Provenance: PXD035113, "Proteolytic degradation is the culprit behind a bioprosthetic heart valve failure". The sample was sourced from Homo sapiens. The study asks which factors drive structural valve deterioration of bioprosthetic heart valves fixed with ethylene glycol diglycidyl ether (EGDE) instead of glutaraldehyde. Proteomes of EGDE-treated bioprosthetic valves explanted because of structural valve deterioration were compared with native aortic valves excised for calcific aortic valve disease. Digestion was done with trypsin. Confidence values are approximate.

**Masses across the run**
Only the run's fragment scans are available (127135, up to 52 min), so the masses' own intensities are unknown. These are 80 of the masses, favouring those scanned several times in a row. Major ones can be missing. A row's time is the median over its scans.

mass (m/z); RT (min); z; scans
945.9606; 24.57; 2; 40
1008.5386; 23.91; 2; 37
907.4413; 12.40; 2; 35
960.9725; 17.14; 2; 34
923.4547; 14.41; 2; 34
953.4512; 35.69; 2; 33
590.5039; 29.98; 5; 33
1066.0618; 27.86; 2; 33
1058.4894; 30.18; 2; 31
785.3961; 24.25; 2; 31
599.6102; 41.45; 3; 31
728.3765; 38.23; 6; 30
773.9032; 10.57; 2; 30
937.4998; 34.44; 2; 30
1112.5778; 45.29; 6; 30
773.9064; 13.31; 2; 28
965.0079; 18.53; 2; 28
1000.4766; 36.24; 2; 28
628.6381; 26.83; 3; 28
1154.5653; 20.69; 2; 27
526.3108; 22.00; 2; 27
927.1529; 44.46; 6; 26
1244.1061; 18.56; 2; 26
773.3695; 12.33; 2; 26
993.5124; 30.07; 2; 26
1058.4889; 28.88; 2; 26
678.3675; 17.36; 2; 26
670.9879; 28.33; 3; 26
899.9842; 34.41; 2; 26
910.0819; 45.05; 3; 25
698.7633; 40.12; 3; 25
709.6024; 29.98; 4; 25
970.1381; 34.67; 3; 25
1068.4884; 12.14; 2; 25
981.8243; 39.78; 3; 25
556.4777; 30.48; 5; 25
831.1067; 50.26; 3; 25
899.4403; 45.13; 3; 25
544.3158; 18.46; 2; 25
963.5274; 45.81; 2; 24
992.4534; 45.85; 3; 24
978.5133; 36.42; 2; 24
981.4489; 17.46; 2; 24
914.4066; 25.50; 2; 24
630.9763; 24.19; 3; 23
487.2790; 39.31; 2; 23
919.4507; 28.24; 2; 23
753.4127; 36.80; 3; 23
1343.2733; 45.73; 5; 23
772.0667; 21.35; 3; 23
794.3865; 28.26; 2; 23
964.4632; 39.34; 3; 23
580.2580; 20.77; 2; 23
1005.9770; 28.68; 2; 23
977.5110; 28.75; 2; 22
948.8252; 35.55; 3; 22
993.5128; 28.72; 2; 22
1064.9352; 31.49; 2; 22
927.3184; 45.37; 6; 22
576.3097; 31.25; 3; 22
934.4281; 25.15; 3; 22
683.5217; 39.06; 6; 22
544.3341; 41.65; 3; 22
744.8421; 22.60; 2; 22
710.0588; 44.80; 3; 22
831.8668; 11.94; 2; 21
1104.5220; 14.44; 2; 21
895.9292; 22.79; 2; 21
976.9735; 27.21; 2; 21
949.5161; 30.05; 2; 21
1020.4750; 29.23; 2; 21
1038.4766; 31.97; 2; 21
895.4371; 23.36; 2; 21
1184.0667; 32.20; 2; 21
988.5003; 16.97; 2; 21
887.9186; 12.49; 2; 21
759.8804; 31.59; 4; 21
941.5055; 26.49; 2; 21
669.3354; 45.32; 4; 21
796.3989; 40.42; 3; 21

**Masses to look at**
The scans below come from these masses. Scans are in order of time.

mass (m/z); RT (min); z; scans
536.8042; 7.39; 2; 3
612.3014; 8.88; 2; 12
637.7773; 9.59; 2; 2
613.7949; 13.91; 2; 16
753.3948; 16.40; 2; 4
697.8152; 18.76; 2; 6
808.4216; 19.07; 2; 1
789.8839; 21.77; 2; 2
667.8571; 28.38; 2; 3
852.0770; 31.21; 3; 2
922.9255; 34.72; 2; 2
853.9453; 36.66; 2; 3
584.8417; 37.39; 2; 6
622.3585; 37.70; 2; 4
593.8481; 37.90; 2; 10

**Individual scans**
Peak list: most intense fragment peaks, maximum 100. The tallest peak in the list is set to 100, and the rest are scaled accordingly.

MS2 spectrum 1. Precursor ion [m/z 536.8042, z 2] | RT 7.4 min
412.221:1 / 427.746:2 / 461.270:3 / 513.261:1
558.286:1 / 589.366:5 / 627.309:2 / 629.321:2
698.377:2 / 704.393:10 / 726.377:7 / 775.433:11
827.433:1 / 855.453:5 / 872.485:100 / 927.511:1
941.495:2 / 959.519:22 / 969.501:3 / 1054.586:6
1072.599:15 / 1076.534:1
ID: LSPADKTNVK
Confidence: high, 99%
Runners-up: none found
Peak assignments:
461.270	y4
589.366	y5
704.393	y6
775.433	y7
872.485	y8
959.519	y9
827.433	b8
855.453	y8-NH3
427.746	y8-H2O 2+
941.495	y9-H2O
1072.599	precursor
412.221	PADK internal
627.309	PADKTN internal

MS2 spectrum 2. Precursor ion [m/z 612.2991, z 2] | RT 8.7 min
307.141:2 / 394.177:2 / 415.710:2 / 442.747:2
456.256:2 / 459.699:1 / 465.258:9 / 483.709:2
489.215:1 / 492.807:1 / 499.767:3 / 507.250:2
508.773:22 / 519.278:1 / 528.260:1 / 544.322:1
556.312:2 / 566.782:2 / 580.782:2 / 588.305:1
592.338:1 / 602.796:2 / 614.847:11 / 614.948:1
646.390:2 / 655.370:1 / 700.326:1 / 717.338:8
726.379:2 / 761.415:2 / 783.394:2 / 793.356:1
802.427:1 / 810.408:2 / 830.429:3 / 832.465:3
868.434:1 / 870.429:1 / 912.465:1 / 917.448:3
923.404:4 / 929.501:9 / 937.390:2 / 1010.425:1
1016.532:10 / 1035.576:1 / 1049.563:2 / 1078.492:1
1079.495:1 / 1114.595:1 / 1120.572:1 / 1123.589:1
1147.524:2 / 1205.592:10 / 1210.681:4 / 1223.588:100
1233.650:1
ID: RVC[Carbamidomethyl]TAELSC[Carbamidomethyl]K
Confidence: fairly high, 90%
Runners-up: none found
Peak assignments:
307.141	y2
394.177	y3
507.250	y4
717.338	b6
830.429	b7
415.710	b7 2+
917.448	b8
802.427	a7
1223.588	precursor

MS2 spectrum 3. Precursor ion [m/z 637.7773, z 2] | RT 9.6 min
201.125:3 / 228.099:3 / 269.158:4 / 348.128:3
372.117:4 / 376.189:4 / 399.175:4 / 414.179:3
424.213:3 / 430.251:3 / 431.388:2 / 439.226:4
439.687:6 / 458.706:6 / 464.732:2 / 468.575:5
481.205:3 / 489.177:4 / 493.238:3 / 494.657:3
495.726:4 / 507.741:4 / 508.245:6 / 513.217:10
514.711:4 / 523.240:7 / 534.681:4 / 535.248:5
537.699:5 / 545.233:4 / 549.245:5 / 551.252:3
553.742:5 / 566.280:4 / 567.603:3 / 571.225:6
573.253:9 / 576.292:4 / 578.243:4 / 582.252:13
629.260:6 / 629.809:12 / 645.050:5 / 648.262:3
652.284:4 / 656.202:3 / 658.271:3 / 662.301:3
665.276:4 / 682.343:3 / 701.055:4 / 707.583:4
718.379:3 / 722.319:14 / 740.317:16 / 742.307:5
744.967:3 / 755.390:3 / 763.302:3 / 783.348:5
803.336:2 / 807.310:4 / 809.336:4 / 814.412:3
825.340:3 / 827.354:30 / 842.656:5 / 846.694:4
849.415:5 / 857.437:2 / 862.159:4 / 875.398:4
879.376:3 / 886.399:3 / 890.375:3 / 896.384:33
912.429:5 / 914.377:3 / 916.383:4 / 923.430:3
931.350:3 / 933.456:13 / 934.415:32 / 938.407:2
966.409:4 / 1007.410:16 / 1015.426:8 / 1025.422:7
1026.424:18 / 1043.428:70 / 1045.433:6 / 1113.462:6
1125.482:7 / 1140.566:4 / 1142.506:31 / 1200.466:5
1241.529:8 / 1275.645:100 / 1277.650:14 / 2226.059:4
ID: SHELDSASSEVN
Confidence: high, 98%
Runners-up: none found
Peak assignments:
582.252	b5
740.317	b7
827.354	b8
414.179	b8 2+
914.377	b9
1043.428	b10
1142.506	b11
722.319	b7-H2O
809.336	b8-H2O
896.384	b9-H2O
1025.422	b10-H2O
513.217	b10-H2O 2+
1015.426	a10
629.260	precursor-NH3 2+

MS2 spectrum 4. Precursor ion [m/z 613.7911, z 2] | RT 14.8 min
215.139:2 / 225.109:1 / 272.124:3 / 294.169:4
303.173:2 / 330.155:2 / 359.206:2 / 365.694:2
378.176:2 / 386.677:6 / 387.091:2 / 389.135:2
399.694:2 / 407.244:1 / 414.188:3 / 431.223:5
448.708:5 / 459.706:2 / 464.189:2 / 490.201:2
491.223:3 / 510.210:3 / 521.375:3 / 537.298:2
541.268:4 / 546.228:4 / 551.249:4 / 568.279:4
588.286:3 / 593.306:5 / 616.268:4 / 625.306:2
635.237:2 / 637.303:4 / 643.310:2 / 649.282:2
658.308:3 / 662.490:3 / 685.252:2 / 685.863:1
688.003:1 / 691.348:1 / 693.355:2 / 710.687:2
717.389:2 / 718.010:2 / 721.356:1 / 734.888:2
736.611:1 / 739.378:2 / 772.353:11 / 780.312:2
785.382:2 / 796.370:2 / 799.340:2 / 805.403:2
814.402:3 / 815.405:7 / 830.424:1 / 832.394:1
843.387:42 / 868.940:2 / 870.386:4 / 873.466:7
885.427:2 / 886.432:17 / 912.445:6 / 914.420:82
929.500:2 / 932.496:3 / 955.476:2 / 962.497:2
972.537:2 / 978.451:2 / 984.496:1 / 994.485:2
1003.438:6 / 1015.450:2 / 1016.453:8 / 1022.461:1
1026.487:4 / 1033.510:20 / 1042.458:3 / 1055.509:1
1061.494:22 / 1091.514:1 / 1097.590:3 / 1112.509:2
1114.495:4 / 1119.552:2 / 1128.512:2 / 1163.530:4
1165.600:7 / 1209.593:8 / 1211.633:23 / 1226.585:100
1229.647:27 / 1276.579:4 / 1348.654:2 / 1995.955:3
ID: HRHPDEAAFF
Confidence: high, 98%
Runners-up: none found
Peak assignments:
294.169	b2
431.223	b3
643.310	b5
772.353	b6
386.677	b6 2+
843.387	b7
914.420	b8
1061.494	b9
625.306	b5-H2O
448.708	b8-H2O 2+
886.432	a8
272.124	EAA internal

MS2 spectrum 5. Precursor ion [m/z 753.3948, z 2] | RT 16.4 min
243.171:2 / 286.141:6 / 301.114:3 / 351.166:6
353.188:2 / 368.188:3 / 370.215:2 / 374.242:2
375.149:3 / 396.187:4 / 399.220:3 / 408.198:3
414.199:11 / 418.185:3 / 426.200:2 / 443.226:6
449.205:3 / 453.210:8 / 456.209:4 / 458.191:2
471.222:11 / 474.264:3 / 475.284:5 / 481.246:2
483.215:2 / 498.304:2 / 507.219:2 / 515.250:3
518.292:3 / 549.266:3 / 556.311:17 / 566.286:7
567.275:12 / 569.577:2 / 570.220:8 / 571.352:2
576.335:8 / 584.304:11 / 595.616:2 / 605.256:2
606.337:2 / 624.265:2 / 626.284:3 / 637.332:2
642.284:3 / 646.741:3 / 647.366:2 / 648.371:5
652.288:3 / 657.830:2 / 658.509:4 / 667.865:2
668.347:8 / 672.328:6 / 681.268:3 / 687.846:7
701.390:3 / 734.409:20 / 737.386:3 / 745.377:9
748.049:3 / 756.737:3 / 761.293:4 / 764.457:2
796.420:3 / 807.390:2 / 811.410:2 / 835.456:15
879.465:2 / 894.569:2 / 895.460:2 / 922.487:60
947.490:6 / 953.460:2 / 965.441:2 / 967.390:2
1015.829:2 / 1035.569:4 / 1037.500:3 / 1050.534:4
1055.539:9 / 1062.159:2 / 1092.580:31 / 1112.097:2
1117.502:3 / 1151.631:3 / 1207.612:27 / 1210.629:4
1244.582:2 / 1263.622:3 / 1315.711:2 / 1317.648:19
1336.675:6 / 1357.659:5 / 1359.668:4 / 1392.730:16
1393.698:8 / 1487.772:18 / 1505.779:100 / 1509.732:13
ID: IGQDGISTSATTNLK
Confidence: high, 99%
Runners-up: none found
Peak assignments:
374.242	y3
475.284	y4
576.335	y5
647.366	y6
734.409	y7
835.456	y8
922.487	y9
1035.569	y10
518.292	y10 2+
1092.580	y11
1207.612	y12
668.347	y13 2+
414.199	b4
471.222	b5
584.304	b6
1359.668	b14
243.171	y2-NH3
1317.648	y13-H2O
687.846	y14-H2O 2+
396.187	b4-H2O
453.210	b5-H2O
566.286	b6-H2O
567.275	b6-NH3
443.226	a5
556.311	a6
1505.779	precursor
286.141	DGI internal
301.114	GQD internal

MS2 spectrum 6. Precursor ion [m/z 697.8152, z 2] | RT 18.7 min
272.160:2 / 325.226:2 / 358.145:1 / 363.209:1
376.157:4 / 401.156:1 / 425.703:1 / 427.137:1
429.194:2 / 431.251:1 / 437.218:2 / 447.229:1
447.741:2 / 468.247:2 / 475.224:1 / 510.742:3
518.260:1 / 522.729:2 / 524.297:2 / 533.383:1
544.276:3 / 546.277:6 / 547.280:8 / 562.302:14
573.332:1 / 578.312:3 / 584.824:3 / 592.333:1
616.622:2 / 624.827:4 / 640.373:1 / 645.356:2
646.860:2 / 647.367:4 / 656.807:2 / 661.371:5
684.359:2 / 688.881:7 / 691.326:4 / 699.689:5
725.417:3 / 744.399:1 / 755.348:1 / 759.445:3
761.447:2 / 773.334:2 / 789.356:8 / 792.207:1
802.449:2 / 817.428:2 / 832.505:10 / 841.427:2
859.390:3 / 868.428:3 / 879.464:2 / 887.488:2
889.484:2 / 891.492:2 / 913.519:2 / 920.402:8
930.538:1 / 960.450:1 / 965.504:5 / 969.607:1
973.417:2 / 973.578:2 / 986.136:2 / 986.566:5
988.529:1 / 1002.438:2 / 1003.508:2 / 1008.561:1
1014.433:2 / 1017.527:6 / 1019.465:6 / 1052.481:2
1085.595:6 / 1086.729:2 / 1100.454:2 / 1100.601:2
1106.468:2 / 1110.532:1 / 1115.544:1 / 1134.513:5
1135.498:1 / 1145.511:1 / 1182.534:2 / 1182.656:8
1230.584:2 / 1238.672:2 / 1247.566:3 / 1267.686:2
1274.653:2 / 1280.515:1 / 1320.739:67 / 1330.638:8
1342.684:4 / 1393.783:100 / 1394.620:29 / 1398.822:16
ID: M[Oxidation]LDVMQDHFSR
Confidence: medium, 75%
Runners-up: other (very low, 25%)
Peak assignments:
546.277	y4
789.356	y6
920.402	y7
1019.465	y8
1134.513	y9
1247.566	y10
376.157	b3
475.224	b4
1002.438	y8-NH3
358.145	b3-H2O
447.229	a4
1394.620	precursor

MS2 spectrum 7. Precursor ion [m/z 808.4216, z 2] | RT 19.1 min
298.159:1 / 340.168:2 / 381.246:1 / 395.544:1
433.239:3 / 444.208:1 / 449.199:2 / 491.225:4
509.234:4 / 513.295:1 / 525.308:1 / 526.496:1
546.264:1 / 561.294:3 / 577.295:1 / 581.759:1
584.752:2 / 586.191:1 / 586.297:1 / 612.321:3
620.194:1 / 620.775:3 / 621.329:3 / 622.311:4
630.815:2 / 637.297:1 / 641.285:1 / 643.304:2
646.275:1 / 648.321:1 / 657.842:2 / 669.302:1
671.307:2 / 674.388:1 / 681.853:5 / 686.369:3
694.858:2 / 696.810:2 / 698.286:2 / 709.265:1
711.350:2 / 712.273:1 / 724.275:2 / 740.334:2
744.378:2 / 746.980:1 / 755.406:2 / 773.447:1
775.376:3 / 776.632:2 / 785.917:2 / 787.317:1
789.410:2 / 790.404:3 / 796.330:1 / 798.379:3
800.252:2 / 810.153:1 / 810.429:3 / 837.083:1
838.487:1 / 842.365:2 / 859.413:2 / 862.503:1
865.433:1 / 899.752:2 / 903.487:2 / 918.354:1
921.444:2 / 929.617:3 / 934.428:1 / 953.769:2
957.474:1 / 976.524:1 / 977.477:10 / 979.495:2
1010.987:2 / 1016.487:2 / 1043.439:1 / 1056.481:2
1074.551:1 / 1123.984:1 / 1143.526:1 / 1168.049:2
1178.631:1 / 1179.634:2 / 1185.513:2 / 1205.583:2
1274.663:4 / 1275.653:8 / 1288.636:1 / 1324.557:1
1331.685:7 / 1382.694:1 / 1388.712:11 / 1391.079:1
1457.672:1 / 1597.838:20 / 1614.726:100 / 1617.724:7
ID: QVGGPSLTSDLQAQSK
Confidence: high, 99%
Runners-up: none found
Peak assignments:
433.239	y4
561.294	y5
674.388	y6
789.410	y7
977.477	y9
1274.663	y12
1331.685	y13
1388.712	y14
694.858	y14 2+
744.378	y15 2+
1382.694	b14
859.413	y8-NH3
657.842	y13-NH3 2+
509.234	b6-NH3
621.329	b7-H2O
622.311	b7-NH3

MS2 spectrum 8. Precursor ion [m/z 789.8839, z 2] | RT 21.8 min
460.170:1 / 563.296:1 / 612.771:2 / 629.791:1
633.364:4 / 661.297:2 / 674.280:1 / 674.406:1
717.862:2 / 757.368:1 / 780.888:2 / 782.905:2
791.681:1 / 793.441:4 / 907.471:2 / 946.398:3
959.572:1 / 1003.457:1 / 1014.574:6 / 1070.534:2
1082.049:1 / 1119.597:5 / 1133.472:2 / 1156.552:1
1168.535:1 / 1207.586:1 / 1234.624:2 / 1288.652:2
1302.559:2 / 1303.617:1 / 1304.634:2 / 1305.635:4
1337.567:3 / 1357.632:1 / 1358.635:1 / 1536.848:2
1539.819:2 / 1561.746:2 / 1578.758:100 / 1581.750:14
ID: SGEADC[Carbamidomethyl]GLRPLFEK
Confidence: fairly high, 90%
Runners-up: none found
Peak assignments:
633.364	y5
959.572	y8
1119.597	y9
1234.624	y10
717.862	y12 2+
460.170	b5
946.398	b9
1156.552	b11
1303.617	b12
1288.652	y11-NH3
780.888	precursor-H2O 2+
1578.758	precursor

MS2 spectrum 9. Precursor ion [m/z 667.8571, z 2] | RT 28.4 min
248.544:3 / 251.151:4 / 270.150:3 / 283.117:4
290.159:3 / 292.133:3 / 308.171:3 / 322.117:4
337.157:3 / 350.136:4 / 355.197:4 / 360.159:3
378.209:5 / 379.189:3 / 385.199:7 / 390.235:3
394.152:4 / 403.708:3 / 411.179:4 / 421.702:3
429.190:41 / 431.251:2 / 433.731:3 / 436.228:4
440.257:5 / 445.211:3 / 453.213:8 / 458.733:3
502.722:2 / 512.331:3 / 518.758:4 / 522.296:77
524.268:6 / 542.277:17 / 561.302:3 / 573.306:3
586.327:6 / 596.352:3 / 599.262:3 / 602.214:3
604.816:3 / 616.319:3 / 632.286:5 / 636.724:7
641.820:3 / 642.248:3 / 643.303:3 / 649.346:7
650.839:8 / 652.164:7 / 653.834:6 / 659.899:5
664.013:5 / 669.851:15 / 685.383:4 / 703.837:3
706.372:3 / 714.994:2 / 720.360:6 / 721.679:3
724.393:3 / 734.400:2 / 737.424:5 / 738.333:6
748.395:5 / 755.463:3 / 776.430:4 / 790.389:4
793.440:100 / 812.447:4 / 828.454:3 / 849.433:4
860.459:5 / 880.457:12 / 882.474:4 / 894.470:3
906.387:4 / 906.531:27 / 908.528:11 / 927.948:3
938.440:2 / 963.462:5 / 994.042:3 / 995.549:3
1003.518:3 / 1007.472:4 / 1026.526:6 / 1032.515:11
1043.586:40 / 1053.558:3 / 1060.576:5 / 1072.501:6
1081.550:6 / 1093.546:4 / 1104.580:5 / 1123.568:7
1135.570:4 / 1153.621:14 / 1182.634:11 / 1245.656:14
ID: YQHIGLVAMFR
Confidence: high, 99%
Runners-up: none found
Peak assignments:
524.268	y4
793.440	y7
906.531	y8
1043.586	y9
522.296	y9 2+
586.327	y10 2+
292.133	b2
429.190	b3
542.277	b4
882.474	b8
411.179	b3-H2O
251.151	HI internal
308.171	HIG internal

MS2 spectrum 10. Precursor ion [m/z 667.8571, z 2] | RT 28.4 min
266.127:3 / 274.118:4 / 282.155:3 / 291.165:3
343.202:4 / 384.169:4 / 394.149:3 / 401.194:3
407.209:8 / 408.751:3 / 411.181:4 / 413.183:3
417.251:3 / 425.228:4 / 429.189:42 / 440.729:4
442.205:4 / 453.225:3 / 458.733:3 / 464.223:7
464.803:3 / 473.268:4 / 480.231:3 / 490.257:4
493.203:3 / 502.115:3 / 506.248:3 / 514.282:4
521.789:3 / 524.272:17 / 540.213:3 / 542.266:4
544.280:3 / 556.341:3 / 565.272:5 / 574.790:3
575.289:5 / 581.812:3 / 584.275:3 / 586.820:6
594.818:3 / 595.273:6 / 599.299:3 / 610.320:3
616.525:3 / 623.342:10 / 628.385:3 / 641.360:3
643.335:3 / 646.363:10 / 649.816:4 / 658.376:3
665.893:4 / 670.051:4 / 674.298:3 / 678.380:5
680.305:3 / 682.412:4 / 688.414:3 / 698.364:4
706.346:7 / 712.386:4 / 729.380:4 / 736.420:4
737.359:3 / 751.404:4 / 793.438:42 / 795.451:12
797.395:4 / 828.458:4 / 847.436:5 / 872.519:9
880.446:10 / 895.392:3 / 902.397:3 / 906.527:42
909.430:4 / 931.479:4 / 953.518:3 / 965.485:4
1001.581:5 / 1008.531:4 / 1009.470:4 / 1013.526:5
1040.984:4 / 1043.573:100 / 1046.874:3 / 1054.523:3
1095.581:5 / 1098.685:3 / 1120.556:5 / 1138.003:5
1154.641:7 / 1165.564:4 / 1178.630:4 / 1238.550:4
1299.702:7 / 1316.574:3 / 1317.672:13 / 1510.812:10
Same precursor as scan 9 and at about the same time. Shared peaks include scan 9's b3, b4, y4, y7, y8 and y9.
ID: YQHIGLVAMFR
Confidence: high, 99%
Runners-up: none found
Peak assignments:
453.225	y3
524.272	y4
623.342	y5
736.420	y6
793.438	y7
906.527	y8
1043.573	y9
429.189	b3
542.266	b4
599.299	b5
712.386	b6
1013.526	b9
274.118	b2-H2O
411.181	b3-H2O
401.194	a3
514.282	a4
266.127	QH internal

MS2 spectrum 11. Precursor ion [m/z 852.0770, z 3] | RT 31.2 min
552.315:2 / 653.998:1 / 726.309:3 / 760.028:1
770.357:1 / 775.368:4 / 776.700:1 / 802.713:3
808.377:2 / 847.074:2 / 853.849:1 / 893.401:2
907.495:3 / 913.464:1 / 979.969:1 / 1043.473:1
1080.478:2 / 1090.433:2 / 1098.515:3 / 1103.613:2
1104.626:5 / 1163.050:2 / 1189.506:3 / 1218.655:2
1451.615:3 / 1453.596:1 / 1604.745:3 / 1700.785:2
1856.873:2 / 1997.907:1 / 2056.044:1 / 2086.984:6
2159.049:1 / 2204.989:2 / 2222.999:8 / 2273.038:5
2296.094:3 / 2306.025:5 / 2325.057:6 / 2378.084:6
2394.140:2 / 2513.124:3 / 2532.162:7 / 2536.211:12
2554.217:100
ID: SC[Carbamidomethyl]RPNDVTC[Carbamidomethyl]VFDPVHTISHTVI
Confidence: fairly high, 90%
Runners-up: none found
Peak assignments:
907.495	y8
1103.613	y10
552.315	y10 2+
1218.655	y11
1090.433	b9
1189.506	b10
1451.615	b12
726.309	b12 2+
1043.473	b18 2+
2222.999	b19
2204.989	b19-H2O
2306.025	b20-H2O
2554.217	precursor

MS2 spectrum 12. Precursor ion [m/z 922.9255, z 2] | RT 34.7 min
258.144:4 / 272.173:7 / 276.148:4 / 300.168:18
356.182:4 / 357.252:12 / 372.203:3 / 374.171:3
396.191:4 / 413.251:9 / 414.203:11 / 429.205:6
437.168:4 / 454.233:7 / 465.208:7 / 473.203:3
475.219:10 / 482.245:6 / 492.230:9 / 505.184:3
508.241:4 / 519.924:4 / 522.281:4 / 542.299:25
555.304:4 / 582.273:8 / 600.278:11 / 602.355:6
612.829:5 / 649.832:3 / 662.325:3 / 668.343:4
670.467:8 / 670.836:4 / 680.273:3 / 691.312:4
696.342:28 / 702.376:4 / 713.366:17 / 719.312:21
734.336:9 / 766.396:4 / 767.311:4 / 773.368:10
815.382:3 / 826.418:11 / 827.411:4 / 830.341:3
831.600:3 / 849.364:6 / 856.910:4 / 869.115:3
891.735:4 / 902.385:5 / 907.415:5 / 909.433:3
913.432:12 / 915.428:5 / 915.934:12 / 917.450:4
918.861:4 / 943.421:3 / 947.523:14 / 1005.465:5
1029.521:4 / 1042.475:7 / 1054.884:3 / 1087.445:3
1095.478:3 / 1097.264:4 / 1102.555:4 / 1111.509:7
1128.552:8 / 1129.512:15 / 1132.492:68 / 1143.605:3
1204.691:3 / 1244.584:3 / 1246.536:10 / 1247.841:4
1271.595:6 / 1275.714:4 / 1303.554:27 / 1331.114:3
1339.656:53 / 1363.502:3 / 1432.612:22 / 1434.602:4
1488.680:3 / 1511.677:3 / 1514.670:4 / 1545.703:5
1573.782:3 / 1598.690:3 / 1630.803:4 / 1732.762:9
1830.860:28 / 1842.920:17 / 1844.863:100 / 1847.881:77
ID: LWLEGNPWDC[Carbamidomethyl]GC[Carbamidomethyl]PLK
Confidence: high, 99%
Runners-up: none found
Peak assignments:
357.252	y3
734.336	y6
849.364	y7
1132.492	y9
1246.536	y10
1303.554	y11
1432.612	y12
1545.703	y13
300.168	b2
413.251	b3
542.299	b4
713.366	b6
1111.509	b9
696.342	b6-NH3
272.173	a2
1844.863	precursor
414.203	LEGN internal

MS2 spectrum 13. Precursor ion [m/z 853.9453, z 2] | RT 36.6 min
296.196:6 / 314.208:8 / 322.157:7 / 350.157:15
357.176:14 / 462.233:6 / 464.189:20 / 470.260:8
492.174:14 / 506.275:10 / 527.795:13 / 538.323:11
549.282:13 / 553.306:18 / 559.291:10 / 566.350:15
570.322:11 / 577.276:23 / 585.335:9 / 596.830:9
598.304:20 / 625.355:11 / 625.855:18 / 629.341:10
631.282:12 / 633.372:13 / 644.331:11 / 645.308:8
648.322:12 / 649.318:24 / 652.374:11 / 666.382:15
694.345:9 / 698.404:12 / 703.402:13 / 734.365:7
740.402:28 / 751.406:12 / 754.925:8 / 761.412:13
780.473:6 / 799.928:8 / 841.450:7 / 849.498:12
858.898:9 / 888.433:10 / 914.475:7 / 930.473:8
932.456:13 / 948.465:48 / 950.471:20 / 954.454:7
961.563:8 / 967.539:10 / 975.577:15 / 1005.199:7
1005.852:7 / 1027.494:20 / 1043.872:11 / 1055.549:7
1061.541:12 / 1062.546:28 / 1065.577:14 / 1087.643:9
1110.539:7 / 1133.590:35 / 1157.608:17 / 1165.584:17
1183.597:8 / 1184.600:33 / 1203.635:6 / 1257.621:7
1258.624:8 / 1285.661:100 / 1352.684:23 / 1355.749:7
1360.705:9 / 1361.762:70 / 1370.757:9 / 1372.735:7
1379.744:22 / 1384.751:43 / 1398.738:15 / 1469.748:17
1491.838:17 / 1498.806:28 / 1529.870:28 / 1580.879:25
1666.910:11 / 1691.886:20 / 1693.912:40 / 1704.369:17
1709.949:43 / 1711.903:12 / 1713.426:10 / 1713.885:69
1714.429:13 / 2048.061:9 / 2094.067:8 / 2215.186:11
ID: unknown

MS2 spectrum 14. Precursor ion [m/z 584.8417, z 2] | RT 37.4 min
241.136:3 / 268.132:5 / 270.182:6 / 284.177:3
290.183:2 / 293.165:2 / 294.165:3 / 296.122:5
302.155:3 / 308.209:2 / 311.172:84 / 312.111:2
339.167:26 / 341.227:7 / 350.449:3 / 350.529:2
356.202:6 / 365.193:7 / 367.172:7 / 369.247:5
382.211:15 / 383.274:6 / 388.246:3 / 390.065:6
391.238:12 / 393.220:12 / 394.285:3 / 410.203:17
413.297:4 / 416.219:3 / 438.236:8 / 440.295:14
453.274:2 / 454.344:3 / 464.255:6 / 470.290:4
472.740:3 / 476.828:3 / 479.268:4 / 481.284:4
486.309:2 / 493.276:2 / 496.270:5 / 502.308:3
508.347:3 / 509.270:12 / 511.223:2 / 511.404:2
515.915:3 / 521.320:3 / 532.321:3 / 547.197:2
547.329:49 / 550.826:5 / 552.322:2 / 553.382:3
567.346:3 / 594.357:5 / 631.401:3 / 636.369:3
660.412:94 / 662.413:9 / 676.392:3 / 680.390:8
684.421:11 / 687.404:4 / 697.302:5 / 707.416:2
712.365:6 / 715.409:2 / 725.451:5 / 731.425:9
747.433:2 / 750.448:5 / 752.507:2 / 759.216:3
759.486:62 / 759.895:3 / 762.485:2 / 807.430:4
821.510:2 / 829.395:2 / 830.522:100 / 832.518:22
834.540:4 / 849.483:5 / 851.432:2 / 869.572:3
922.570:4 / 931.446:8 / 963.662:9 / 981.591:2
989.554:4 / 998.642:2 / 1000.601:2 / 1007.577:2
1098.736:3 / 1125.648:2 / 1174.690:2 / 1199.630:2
ID: AD[Dehydrated]GLAVIGVLMK
Confidence: very low, 35%
Runners-up: other (medium, 65%)
Peak assignments:
391.238	y3
547.329	y5
660.412	y6
759.486	y7
830.522	y8
339.167	b4
410.203	b5
509.270	b6
311.172	a4
382.211	a5
268.132	D[Dehydrated]GL internal
270.182	VIG internal

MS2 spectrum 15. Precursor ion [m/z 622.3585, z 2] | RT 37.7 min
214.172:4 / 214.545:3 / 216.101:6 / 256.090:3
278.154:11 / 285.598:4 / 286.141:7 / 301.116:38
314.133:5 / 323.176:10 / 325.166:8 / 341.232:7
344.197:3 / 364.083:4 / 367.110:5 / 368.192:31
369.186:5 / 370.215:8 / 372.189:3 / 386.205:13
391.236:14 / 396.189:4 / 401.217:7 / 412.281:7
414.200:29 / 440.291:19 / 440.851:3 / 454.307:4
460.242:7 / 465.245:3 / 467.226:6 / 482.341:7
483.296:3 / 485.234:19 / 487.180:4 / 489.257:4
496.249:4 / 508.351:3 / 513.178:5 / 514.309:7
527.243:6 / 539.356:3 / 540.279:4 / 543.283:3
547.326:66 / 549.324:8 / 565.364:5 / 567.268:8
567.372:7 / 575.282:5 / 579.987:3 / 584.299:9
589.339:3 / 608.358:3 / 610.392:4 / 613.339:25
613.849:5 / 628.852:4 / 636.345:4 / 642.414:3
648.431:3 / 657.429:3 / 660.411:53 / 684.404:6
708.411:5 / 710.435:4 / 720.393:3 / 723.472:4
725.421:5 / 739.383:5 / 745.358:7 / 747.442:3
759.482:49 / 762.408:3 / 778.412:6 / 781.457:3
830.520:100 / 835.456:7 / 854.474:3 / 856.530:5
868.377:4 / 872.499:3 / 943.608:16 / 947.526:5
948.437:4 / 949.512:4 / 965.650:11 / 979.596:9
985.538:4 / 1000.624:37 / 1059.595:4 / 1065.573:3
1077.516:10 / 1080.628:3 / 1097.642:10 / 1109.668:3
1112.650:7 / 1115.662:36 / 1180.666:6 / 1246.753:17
ID: [Carbamidomethyl]-ADGLAVIGVLMK
Confidence: medium, 80%
Runners-up: other (very low, 20%)
Peak assignments:
278.154	y2
391.236	y3
547.326	y5
660.411	y6
759.482	y7
830.520	y8
943.608	y9
1000.624	y10
1115.662	y11
301.116	b3
414.200	b4
485.234	b5
584.299	b6
1097.642	y11-H2O
549.324	y11-H2O 2+
396.189	b4-H2O
467.226	b5-H2O
835.456	b9-H2O
216.101	a2
386.205	a4
613.849	precursor-NH3 2+
286.141	DGL internal

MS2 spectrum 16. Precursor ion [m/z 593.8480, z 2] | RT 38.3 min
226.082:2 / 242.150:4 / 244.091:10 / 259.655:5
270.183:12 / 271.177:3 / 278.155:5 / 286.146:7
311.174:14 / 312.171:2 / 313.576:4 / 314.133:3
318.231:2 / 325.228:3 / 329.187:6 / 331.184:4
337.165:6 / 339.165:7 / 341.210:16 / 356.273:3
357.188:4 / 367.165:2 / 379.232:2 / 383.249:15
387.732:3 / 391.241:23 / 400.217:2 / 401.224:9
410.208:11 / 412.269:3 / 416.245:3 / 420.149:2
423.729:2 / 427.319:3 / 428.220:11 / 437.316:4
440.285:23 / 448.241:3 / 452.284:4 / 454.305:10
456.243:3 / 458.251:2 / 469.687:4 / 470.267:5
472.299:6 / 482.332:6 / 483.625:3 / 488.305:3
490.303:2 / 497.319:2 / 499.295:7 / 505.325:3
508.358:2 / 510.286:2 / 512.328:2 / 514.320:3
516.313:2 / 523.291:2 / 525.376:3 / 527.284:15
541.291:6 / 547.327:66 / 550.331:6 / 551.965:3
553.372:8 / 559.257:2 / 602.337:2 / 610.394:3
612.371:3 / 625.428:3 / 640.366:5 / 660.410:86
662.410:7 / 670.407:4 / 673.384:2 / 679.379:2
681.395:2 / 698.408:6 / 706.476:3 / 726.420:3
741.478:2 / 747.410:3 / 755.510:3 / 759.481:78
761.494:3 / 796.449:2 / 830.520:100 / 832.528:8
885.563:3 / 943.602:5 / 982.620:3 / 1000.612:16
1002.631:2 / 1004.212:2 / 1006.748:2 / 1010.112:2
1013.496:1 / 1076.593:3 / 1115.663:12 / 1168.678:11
ID: ADGLAVIGVLMK
Confidence: high, 99%
Runners-up: none found
Peak assignments:
278.155	y2
391.241	y3
490.303	y4
547.327	y5
660.410	y6
759.481	y7
830.520	y8
943.602	y9
472.299	y9 2+
1000.612	y10
1115.663	y11
244.091	b3
428.220	b5
527.284	b6
640.366	b7
796.449	b9
226.082	b3-H2O
339.165	b4-H2O
410.208	b5-H2O
679.379	b8-H2O
400.217	a5
612.371	a7
242.150	GLA internal
270.183	VIG internal
401.224	GVLM internal

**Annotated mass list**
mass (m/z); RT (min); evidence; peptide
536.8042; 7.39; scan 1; LSPADKTNVK
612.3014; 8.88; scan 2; RVC[Carbamidomethyl]TAELSC[Carbamidomethyl]K
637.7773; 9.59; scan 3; SHELDSASSEVN
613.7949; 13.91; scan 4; HRHPDEAAFF
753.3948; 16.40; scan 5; IGQDGISTSATTNLK
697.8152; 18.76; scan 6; M[Oxidation]LDVMQDHFSR (uncertain)
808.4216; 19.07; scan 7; QVGGPSLTSDLQAQSK
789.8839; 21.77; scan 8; SGEADC[Carbamidomethyl]GLRPLFEK
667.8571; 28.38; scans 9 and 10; YQHIGLVAMFR
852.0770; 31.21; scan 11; SC[Carbamidomethyl]RPNDVTC[Carbamidomethyl]VFDPVHTISHTVI
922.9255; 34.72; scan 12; LWLEGNPWDC[Carbamidomethyl]GC[Carbamidomethyl]PLK
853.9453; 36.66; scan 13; unknown
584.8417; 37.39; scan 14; AD[Dehydrated]GLAVIGVLMK (only a guess)
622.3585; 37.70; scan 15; [Carbamidomethyl]-ADGLAVIGVLMK (uncertain)
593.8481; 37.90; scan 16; ADGLAVIGVLMK